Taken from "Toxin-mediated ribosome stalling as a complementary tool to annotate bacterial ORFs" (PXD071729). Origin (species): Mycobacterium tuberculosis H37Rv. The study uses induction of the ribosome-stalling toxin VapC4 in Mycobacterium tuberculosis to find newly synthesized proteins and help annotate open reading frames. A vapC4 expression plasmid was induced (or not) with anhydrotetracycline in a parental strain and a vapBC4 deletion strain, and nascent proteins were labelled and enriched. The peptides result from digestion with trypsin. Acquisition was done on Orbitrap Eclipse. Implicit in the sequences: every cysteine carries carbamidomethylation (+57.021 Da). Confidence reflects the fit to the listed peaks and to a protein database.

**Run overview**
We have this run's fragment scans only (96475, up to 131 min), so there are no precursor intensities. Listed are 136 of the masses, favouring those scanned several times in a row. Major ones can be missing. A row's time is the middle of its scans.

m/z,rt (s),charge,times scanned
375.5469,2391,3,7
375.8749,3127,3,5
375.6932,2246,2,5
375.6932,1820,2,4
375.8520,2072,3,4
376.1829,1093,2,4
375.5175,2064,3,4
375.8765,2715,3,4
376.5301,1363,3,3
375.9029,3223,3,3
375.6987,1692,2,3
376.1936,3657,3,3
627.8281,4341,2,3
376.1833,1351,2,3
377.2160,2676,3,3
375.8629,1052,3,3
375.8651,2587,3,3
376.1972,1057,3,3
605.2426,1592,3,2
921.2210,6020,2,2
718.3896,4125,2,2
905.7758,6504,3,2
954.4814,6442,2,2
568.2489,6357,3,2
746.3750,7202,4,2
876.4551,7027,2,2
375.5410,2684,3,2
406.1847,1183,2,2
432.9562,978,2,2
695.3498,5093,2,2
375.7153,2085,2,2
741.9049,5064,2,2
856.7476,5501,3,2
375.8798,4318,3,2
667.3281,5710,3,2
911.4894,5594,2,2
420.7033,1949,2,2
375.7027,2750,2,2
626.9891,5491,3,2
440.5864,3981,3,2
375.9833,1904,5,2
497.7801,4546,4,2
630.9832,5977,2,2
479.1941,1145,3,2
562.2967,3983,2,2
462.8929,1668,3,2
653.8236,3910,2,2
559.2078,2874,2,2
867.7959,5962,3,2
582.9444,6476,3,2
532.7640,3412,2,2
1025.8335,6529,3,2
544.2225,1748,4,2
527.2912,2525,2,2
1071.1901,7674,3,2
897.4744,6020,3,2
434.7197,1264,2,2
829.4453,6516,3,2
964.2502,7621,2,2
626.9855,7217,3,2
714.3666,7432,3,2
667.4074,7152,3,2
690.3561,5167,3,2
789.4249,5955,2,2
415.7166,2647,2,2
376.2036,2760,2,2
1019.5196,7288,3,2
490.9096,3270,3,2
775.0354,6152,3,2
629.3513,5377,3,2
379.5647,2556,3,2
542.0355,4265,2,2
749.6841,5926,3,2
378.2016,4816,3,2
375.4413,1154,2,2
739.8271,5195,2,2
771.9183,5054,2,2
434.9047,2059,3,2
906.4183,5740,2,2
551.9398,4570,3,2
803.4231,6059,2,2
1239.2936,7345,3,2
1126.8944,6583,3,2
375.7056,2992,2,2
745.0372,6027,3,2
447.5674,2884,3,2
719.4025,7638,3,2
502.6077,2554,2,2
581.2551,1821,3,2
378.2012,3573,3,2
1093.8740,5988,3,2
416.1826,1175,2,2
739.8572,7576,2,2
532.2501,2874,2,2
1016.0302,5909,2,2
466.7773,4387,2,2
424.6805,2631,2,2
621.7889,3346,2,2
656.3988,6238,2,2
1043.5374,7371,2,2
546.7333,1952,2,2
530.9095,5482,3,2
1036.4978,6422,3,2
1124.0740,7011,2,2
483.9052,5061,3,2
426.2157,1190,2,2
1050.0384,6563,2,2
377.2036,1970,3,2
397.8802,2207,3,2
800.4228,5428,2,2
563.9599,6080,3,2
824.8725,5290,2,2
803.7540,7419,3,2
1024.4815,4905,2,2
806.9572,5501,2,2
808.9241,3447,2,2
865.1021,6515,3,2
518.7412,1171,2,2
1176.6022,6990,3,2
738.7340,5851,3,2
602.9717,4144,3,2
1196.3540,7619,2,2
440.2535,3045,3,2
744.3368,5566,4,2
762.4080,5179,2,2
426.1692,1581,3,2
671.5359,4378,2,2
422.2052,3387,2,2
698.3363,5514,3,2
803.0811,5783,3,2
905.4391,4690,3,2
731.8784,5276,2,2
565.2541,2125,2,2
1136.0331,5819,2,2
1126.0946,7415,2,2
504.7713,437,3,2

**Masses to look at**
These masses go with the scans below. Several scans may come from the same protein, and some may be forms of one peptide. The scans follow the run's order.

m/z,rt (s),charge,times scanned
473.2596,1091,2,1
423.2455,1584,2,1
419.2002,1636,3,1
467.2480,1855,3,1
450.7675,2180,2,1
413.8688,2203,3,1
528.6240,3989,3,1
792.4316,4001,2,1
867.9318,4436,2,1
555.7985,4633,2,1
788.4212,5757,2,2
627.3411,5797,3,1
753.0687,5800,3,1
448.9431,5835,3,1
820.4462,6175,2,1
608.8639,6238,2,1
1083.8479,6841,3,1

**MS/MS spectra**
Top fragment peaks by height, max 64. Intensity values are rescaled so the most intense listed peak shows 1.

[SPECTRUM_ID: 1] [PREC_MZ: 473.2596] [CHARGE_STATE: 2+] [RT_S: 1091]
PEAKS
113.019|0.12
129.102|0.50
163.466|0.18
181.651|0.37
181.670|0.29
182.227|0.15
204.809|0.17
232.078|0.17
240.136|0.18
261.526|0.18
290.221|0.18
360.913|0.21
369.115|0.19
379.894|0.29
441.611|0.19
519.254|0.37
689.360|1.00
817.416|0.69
Peptide: KQGLSGAER
Assignment confidence: 90%
Protein: Phthiocerol/phthiodiolone dimycocerosyl transferase (papA5, P9WIN5)
Assigned peaks: b2-NH3 240.136, y5 519.254, y7 689.360, y8 817.416

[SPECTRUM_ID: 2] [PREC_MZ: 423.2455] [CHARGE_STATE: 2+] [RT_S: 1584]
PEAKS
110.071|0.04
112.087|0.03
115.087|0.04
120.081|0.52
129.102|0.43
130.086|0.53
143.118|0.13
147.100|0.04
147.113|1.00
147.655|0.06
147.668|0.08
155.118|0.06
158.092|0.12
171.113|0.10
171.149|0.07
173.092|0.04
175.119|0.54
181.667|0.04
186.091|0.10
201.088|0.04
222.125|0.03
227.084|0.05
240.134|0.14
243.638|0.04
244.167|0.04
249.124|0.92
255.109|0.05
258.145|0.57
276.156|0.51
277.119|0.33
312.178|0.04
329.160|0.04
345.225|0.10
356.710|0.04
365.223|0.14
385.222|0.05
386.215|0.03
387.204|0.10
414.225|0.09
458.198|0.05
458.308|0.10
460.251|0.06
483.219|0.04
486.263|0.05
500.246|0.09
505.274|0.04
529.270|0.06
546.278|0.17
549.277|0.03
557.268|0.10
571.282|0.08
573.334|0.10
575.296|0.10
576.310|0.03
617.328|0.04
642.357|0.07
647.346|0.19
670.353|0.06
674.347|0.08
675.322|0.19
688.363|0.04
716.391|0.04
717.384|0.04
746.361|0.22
Peptide: no reliable match
Part of the spectrum fits: RLDDAVR (2+), giving y1 175.119, y3 345.225, b3 385.222, y4 460.251, b4 500.246, b5 571.282, b6 670.353, y6 688.363

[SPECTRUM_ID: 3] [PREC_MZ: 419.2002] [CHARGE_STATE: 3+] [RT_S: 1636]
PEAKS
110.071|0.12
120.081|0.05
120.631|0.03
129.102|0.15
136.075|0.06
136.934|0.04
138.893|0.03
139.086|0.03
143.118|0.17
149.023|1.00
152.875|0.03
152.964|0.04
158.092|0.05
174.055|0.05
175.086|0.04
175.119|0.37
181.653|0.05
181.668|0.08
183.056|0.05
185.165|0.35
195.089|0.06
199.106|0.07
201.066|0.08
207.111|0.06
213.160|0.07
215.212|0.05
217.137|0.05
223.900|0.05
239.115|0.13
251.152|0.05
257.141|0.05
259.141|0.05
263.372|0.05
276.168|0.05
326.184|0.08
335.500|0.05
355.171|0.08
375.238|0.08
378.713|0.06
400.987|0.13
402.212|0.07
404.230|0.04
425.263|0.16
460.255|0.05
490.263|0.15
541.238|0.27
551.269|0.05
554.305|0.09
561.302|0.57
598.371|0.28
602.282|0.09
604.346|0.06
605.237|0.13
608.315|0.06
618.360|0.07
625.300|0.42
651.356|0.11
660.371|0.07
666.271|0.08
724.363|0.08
Peptide: RM[+15.9949]DADPEHLR
Assignment confidence: 90%
Protein: Magnesium transport protein CorA (corA, O50455)
Assigned peaks: Imm-H 110.071, y1-NH3 158.092, y1 175.119, y5²⁺ 326.184, b3-CH4SO 355.171, y3 425.263, b9²⁺ 541.238, y4 554.305, b5 605.237, y5 651.356

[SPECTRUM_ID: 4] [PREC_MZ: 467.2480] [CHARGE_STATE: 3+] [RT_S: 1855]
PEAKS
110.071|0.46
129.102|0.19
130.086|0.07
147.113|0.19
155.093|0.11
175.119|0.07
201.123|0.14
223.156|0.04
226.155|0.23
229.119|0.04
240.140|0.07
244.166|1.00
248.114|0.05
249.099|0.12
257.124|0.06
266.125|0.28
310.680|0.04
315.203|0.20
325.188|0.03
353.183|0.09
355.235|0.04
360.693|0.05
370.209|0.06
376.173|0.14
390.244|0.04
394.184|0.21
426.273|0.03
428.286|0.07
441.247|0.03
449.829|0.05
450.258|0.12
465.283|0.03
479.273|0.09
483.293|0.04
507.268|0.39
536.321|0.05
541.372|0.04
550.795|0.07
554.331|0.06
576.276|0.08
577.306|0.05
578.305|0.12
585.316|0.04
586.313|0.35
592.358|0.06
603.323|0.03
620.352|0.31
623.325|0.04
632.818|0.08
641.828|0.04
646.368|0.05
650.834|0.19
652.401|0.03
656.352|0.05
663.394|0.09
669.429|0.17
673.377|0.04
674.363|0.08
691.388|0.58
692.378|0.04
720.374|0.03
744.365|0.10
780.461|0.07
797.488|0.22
Peptide: VEATVRPENAASR
Assignment confidence: 90%
Protein: Ribosomal-protein-alanine acetyltransferase RimJ (Acetylating enzyme for N-terminal of ribosomal protein S5) (rimJ, O05578)
Assigned peaks: y1 175.119, a2 201.123, b2 229.119, y10²⁺ 550.795, y11-H2O²⁺ 577.306, y11²⁺ 586.313, y12-H2O²⁺ 641.828, y12²⁺ 650.834, y7 744.365
Apparently also in the isolation window: HQQILAPK (2+), giving y1 147.113, y2 244.166, b2 266.125, y3 315.203, b3 394.184, y4 428.286, b4 507.268, y5 541.372, b5 620.352, y6 669.429, b6 691.388, y7 797.488

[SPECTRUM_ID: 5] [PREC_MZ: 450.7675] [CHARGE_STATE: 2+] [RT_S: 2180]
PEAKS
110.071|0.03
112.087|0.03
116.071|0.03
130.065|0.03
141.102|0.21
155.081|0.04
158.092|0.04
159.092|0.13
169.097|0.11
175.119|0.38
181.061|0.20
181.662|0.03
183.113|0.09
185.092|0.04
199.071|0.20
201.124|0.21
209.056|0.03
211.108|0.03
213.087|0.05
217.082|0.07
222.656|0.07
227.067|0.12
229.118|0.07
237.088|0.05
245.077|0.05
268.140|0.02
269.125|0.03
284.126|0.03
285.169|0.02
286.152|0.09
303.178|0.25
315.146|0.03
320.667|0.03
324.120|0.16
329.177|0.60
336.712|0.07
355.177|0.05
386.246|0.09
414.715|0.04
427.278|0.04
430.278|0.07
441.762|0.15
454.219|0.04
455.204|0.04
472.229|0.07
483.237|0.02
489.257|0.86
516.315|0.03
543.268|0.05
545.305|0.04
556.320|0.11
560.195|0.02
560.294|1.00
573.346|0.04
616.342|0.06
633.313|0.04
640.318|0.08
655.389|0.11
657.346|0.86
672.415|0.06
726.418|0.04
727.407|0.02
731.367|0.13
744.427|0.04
Peptide: EVVELRR
Assignment confidence: 60%
Assigned peaks: Imm-R-NH3 112.087, y1-NH3 158.092, y1 175.119, a2 201.124, b2-H2O 211.108, b2 229.118, y5²⁺ 336.712, y6²⁺ 386.246, y3-NH3 427.278, parent-H2O²⁺ 441.762, y4-NH3 556.320, y4 573.346, y5-NH3 655.389, y5 672.415, b6 726.418

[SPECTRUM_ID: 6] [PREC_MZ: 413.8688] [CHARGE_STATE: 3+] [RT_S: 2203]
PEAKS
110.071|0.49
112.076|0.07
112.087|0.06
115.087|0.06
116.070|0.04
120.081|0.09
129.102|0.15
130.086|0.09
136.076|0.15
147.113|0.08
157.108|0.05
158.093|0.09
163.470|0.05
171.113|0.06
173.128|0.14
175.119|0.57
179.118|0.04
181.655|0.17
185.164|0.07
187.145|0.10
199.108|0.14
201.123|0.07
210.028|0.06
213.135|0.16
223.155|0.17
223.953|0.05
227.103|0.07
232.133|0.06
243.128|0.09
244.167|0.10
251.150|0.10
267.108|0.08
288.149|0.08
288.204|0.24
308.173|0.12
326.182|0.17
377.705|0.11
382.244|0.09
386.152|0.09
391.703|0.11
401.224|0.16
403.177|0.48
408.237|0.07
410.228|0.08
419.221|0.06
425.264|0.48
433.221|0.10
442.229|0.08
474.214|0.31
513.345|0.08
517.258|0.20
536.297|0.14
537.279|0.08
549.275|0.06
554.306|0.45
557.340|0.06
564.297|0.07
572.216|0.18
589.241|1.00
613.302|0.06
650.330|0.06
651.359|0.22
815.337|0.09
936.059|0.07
Relative to scan 3, the neutral mass is about 15.99 Da lighter. Recurring here: scan 3's y1, y3, y4, y5 and y5²⁺. Shifted by that mass: that scan's b5 to 589.241.
Peptide: RMDADPEHLR
Assignment confidence: 99%
Protein: Magnesium transport protein CorA (corA, O50455)
Assigned peaks: Imm-H 110.071, Imm-R-NH3 112.087, y1-H2O 157.108, y1-NH3 158.093, y1 175.119, int PE-CO 199.108, y3²⁺ 213.135, int HL-CO 223.155, int PE 227.103, int HL 251.150, int EH 267.108, b2 288.149, y2 288.204, y5²⁺ 326.182, b3-NH3 386.152, b3 403.177, y3-NH3 408.237, y3 425.264, b4 474.214, y4-H2O 536.297, y4-NH3 537.279, y4 554.306, b5-NH3 572.216, b5 589.241, y5 651.359, b7 815.337

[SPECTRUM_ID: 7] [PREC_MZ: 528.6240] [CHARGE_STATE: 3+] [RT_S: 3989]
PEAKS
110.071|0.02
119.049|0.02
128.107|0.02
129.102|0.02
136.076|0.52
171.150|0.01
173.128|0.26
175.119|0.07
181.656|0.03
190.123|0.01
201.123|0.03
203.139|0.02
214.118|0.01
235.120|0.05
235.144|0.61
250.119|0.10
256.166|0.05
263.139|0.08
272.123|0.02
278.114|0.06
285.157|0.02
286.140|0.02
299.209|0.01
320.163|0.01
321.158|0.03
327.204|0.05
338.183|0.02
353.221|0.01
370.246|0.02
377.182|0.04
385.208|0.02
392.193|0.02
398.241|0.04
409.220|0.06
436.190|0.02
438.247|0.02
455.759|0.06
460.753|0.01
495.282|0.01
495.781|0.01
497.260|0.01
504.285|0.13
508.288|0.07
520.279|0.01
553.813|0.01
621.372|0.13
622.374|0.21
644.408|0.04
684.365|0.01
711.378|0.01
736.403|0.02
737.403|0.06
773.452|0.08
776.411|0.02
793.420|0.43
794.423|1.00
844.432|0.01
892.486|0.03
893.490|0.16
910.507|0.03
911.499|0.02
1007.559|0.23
Peptide: TVNYVPHESVVLAR
Assignment confidence: 99%
Protein: Magnesium transport protein CorA (corA, O50455)
Assigned peaks: Imm-H 110.071, Imm-Y 136.076, a2 173.128, y1 175.119, b2 201.123, int VNY 377.182, y8²⁺ 455.759, y9-H2O²⁺ 495.282, y9-H2O²⁺+i 495.781, y9²⁺ 504.285, y6 644.408, y7 773.452, y8-NH3 893.490, y8 910.507, y9 1007.559
Apparently also in the isolation window: YVGDLVAYR (2+), giving b2 263.139, b3 320.163, y2 338.183, y3 409.220, y4 508.288, y5 621.372, y6 736.403, y7 793.420, y8 892.486

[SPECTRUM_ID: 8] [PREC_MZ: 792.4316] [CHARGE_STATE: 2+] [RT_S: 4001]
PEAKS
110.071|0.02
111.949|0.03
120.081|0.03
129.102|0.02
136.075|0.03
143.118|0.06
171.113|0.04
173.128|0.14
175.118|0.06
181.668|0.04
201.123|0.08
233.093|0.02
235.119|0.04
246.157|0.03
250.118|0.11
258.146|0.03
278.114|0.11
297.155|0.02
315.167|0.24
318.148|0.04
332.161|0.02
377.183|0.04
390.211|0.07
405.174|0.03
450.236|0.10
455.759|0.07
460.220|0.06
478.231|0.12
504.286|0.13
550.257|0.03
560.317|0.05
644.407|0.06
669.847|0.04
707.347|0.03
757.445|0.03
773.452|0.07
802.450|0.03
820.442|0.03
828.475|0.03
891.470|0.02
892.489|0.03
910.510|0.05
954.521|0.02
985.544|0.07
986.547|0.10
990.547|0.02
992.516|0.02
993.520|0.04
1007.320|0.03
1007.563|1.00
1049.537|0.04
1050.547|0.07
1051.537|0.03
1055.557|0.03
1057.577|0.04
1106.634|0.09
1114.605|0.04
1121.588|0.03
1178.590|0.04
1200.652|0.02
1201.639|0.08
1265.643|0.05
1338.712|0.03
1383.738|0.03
Same neutral mass as scan 7, in a different charge state and at about the same time. The peaks in common include scan 7's b2, y1, y6, y7, y8, y8²⁺, y9 and y9²⁺.
Peptide: TVNYVPHESVVLAR
Assignment confidence: 99%
Protein: Magnesium transport protein CorA (corA, O50455)
Assigned peaks: Imm-H 110.071, Imm-Y 136.075, a2 173.128, y1 175.118, b2 201.123, int PH 235.119, y2 246.157, int NY-CO 250.118, int NY 278.114, b3-H2O 297.155, b3 315.167, int VNY 377.183, a4 450.236, y8²⁺ 455.759, b4-H2O 460.220, b4 478.231, y9²⁺ 504.286, y6 644.407, y7 773.452, y8 910.510, y9 1007.563, y10 1106.634, b12 1338.712, y12 1383.738
Apparently also in the isolation window: GIM[+15.9949]SGAGTALM[+15.9949]GIGSAR (2+), giving b2 171.113, b3 318.148, y4 390.211, y6 560.317, y7 707.347, y9 891.470, y10 992.516, y11 1049.537

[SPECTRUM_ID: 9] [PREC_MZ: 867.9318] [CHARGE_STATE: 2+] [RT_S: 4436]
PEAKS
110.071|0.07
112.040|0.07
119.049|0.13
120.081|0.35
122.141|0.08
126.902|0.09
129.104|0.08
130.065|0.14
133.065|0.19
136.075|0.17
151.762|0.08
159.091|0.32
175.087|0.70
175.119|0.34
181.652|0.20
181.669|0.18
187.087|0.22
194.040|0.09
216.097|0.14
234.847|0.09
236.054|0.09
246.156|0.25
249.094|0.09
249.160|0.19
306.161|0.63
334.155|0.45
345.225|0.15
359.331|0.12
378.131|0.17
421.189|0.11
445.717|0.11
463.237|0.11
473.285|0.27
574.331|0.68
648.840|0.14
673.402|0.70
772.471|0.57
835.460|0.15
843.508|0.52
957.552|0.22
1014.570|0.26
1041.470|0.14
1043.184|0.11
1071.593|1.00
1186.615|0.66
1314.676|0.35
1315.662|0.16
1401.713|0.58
Peptide: FWSQDGGNAVVTQVAR
Assignment confidence: 99%
Protein: Putative lipoprotein LppW (lppW, P9WK67)
Assigned peaks: Imm-F 120.081, Imm-W 159.091, y1 175.119, int SQ 216.097, y2 246.156, a2 306.161, b2 334.155, y3 345.225, b3 421.189, y4 473.285, y5 574.331, y13-H2O²⁺ 648.840, y6 673.402, y7 772.471, y8 843.508, y9 957.552, y10 1014.570, y11 1071.593, y12 1186.615, y13 1314.676, y14 1401.713

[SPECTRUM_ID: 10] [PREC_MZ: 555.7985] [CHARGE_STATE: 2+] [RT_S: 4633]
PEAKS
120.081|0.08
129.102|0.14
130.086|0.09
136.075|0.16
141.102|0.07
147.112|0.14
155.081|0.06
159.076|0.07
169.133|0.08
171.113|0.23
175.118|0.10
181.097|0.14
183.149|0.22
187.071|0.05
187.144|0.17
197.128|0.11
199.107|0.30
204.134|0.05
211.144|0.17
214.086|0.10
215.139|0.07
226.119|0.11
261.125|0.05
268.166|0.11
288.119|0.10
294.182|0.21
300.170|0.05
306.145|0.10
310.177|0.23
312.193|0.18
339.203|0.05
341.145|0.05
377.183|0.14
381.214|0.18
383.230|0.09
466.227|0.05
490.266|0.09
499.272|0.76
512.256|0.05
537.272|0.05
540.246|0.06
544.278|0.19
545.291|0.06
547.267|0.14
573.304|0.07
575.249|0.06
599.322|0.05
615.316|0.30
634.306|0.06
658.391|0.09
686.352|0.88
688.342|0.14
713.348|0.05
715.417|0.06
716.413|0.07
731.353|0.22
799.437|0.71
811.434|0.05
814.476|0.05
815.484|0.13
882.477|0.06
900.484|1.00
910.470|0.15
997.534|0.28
Peptide: TGEIM[+15.9949]IFVGK
Assignment confidence: 90%
Protein: Magnesium transport protein CorA (corA, O50455)
Assigned peaks: Imm-F 120.081, y1-H2O 129.102, y1-NH3 130.086, y1 147.112, b2 159.076, y2 204.134, b3 288.119
Apparently also in the isolation window: LPTIAAYAYK (2+), giving b2 211.144, y2 310.177, b3 312.193, y3 381.214, y4 544.278, y5 615.316, y6 686.352, y7 799.437, y8 900.484, y9 997.534

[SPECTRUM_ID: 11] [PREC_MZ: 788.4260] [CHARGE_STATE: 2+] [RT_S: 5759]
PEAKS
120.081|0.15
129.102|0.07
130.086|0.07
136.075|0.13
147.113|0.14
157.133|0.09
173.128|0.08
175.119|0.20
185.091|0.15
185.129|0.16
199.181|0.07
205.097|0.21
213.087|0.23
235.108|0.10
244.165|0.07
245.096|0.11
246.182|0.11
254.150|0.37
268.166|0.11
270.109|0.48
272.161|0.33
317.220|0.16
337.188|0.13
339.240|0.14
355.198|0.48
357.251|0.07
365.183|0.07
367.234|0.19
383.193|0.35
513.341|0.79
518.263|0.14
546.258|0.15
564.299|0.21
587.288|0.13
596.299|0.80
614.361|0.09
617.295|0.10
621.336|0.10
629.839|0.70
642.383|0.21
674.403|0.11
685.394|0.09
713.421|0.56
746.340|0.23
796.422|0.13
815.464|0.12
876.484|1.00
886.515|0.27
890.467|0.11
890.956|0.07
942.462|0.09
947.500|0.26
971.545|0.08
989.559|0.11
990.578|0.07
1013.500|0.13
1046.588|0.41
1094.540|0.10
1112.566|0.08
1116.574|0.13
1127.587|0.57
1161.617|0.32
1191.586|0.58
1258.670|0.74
Peptide: FGIPDGLYAEPVAVK
Assignment confidence: 99%
Protein: Putative lipoprotein LppW (lppW, P9WK67)
Assigned peaks: Imm-F 120.081, y1-H2O 129.102, y1-NH3 130.086, Imm-Y 136.075, y1 147.113, int PD-CO 185.091, b2 205.097, int PD 213.087, int YA 235.108, y2 246.182, int GIP 268.166, int PDG 270.109, y3 317.220, int PVAV 367.234, int GIPD 383.193, y5 513.341, int PDGLY 546.258, b6 587.288, int PDGLYA 617.295, y12²⁺ 629.839, y6 642.383, y7 713.421, y8 876.484, y10 1046.588, y11 1161.617, y12 1258.670

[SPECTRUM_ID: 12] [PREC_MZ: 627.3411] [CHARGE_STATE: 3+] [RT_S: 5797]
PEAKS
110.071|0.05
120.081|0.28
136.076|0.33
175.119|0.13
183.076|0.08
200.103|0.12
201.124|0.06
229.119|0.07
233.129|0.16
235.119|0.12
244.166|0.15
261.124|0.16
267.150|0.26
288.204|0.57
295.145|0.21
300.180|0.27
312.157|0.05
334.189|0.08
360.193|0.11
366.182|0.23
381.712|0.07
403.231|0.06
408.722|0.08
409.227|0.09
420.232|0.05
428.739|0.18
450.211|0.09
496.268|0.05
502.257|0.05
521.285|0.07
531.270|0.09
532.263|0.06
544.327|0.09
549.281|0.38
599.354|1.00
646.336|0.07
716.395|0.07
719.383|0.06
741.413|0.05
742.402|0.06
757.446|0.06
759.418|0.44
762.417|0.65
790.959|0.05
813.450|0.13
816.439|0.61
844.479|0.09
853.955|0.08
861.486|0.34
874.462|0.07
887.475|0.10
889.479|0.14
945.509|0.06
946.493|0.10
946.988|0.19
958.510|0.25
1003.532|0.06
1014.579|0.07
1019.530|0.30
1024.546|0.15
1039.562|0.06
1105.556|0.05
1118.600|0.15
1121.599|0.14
Peptide: NTPHVPIPYVYPVDLR
Assignment confidence: 99%
Protein: Phthiocerol/phthiodiolone dimycocerosyl transferase (papA5, P9WIN5)
Assigned peaks: Imm-H 110.071, Imm-Y 136.076, y1 175.119, int DL-CO 201.124, int DL 229.119, int PY-CO 233.129, int PH 235.119, int PY 261.124, y2 288.204, y5²⁺ 300.180, int PVD 312.157, int PHV 334.189, int PYV 360.193, y6²⁺ 381.712, y3 403.231, b8²⁺ 428.739, b4 450.211, a5 521.285, b5-H2O 531.270, int PHVPI 544.327, b5 549.281, y5 599.354, b6 646.336, b7-H2O 741.413, b7 759.418, y6 762.417, y7 861.486, b9 1019.530, y8 1024.546, b10 1118.600, y9 1121.599
Apparently also in the isolation window: FFAAPGSWTLR (2+), giving b2 295.145, b3 366.182, y6 719.383, y7 816.439, y8 887.475, y9 958.510

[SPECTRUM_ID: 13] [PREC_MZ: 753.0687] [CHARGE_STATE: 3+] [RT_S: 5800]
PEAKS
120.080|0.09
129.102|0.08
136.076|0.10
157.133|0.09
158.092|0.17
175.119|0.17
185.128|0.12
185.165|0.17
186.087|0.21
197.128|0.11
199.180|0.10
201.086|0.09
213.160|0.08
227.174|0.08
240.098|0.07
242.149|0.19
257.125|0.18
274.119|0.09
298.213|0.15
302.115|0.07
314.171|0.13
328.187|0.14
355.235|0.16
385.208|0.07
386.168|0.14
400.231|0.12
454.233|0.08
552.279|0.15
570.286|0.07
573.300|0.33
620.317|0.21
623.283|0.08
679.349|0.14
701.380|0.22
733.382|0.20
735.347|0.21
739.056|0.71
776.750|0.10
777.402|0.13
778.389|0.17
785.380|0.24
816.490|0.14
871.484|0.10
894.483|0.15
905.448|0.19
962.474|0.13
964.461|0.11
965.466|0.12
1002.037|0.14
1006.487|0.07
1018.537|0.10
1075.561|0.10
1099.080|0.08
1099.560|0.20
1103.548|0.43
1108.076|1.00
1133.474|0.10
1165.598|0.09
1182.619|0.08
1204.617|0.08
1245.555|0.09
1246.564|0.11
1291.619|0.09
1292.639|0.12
Peptide: AAVIIADLAQSTPTGIDGYPQR
Assignment confidence: 99%
Protein: Putative lipoprotein LppW (lppW, P9WK67)
Assigned peaks: Imm-Y 136.076, y1-NH3 158.092, y1 175.119, b3 242.149, int IIA 298.213, b4 355.235, y3 400.231, y10²⁺ 552.279, y5 620.317, y6 735.347, y8 905.448, y9 1006.487, y10 1103.548, y11 1204.617, y12 1291.619

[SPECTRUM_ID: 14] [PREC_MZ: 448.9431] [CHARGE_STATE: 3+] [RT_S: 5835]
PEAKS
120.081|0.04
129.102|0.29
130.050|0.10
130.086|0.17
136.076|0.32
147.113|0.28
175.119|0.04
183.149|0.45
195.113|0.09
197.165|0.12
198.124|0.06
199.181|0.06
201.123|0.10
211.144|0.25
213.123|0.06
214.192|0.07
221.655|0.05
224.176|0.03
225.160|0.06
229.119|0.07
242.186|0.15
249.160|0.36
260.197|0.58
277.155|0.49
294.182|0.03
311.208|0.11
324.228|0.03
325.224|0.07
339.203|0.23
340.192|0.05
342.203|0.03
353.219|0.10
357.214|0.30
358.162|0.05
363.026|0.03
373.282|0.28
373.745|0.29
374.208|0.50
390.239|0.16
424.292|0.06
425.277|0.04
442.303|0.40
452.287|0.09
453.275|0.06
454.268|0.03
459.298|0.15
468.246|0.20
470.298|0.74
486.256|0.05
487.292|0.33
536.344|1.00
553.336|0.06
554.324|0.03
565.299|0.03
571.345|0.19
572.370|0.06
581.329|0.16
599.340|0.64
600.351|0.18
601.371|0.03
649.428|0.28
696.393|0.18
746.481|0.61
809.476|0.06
Peptide: KLDIEPIYLLK
Assignment confidence: 99%
Protein: Magnesium transport protein CorA (corA, O50455)
Assigned peaks: y1-H2O 129.102, y1-NH3 130.086, Imm-Y 136.076, y1 147.113, int PI-CO 183.149, int LD-CO 201.123, int PI 211.144, a2 214.192, b2-H2O 224.176, b2-NH3 225.160, int LD 229.119, b2 242.186, int IY-CO 249.160, y2 260.197, int IY 277.155, b3-H2O 339.203, int LDI 342.203, b3 357.214, int DIE 358.162, y3 373.282, y6²⁺ 373.745, int PIY 374.208, int IYL 390.239, a4 442.303, b4-H2O 452.287, b4-NH3 453.275, b4 470.298, int PIYL 487.292, y4 536.344, a5 571.345, b5-H2O 581.329, b5 599.340, y10-NH3²⁺ 600.351, y5 649.428, b6 696.393, y6 746.481, b7 809.476

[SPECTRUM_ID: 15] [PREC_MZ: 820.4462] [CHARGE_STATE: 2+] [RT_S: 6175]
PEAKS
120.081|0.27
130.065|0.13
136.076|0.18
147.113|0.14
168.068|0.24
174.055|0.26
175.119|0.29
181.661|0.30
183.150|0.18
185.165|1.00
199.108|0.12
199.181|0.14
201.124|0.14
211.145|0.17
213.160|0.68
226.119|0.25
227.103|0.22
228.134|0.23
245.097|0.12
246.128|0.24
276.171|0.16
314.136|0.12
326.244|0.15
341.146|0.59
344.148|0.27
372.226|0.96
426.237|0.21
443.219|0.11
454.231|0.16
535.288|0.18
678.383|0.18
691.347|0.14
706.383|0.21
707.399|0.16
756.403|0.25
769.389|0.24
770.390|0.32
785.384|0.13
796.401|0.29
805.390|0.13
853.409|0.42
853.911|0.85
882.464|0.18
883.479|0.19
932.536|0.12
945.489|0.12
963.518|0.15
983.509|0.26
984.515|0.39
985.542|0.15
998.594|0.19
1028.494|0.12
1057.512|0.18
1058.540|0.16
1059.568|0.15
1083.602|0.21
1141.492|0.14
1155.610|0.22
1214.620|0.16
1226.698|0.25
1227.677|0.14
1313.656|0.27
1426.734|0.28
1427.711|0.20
Peptide: no peptide assigned

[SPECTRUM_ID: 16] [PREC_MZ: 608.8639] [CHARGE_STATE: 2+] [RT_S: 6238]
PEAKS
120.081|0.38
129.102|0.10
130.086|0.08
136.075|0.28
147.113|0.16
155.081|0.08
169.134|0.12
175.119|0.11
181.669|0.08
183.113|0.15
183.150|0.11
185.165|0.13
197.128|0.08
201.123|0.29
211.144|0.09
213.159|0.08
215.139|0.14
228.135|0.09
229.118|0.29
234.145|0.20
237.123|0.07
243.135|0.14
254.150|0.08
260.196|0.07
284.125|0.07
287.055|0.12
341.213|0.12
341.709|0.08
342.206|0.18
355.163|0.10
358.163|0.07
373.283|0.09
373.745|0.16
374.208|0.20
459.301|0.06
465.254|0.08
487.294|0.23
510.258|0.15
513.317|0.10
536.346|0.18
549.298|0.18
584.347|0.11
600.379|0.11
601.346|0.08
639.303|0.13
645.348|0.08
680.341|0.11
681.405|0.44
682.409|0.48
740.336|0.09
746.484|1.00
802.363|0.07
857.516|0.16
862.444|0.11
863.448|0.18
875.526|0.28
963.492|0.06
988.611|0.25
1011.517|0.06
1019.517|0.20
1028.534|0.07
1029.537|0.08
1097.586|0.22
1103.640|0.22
Relative to scan 14, this peptide measures about 128.09 Da lighter. Shared peaks include that scan's y1, y2, y3, y4, y6 and y6²⁺. Moved by the same mass: that scan's b3 to 229.118 (b2 here), b4 to 342.206 (b3 here).
Peptide: LDIEPIYLLK
Assignment confidence: 99%
Protein: Magnesium transport protein CorA (corA, O50455)
Assigned peaks: y1-H2O 129.102, y1-NH3 130.086, Imm-Y 136.075, y1 147.113, a2 201.123, b2 229.118, y2 260.196, b3 342.206, int DIE 358.163, y3 373.283, y6²⁺ 373.745, int PIY 374.208, int PIYL 487.294, y4 536.346, int PIYLL 600.379, y6 746.484, y7-H2O 857.516, y7 875.526, y8 988.611, y9 1103.640

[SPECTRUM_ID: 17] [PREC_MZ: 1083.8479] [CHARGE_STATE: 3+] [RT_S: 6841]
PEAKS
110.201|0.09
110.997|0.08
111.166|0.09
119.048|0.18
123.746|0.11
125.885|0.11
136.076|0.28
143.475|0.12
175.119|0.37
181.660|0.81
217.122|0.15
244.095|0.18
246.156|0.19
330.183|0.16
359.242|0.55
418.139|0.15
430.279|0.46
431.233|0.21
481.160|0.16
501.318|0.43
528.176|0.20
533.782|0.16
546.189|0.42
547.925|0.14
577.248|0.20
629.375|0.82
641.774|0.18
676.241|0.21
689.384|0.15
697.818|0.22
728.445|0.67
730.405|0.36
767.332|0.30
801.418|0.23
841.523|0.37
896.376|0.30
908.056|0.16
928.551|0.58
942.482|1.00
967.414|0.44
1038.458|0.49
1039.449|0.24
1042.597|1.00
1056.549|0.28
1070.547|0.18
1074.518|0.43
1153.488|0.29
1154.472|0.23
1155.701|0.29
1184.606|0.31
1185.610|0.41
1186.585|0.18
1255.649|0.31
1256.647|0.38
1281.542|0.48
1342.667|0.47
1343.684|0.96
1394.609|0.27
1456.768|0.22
Peptide: DVADHQTEAADQIASYDDM[+15.9949]LNSLVQAALAR with an M+2 precursor
Assignment confidence: 99%
Protein: Magnesium transport protein CorA (corA, O50455)
Assigned peaks: Imm-Y 136.076, y1 175.119, int DQ 244.095, y2 246.156, y3 359.242, y4 430.279, int SYDD 481.160, y5 501.318, b11²⁺ 577.248, y6 629.375, b13²⁺ 697.818, y7 728.445, b7 767.332, y8 841.523, b8 896.376, y9 928.551, b9 967.414, b10 1038.458, y10 1042.597, b11 1153.488, y11 1155.701, b12 1281.542, b13 1394.609

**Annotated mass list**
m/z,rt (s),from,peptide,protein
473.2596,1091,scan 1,KQGLSGAER,papA5
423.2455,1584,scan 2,unknown,-
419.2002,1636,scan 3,RM[+15.9949]DADPEHLR,corA
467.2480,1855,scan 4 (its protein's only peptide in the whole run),VEATVRPENAASR,rimJ (rests on one peptide)
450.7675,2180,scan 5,EVVELRR (uncertain),-
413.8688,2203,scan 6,RMDADPEHLR,corA
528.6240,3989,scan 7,TVNYVPHESVVLAR,corA
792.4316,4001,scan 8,TVNYVPHESVVLAR,corA
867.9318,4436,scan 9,FWSQDGGNAVVTQVAR,lppW
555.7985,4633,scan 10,TGEIM[+15.9949]IFVGK,corA
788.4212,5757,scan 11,FGIPDGLYAEPVAVK,lppW
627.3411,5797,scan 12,NTPHVPIPYVYPVDLR,papA5
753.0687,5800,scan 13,AAVIIADLAQSTPTGIDGYPQR,lppW
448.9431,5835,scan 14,KLDIEPIYLLK,corA
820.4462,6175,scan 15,unknown,-
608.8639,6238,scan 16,LDIEPIYLLK,corA
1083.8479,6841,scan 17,DVADHQTEAADQIASYDDM[+15.9949]LNSLVQAALAR with an M+2 precursor,corA

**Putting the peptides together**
- Scans 1 and 12: 2 peptides of Phthiocerol/phthiodiolone dimycocerosyl transferase (papA5, P9WIN5). These scans cover residues 175-183 and 254-269 of its 422 residues.
- Scans 3, 6, 7, 8, 10, 14, 16 and 17: 6 peptides of Magnesium transport protein CorA (corA, O50455). These scans cover residues 122-135, 140-149, 169-178, 220-230 and 268-297 of its 366 residues.
- Scans 9, 11 and 13: 3 peptides of Putative lipoprotein LppW (lppW, P9WK67). These scans cover residues 162-177 and 221-257 of its 314 residues.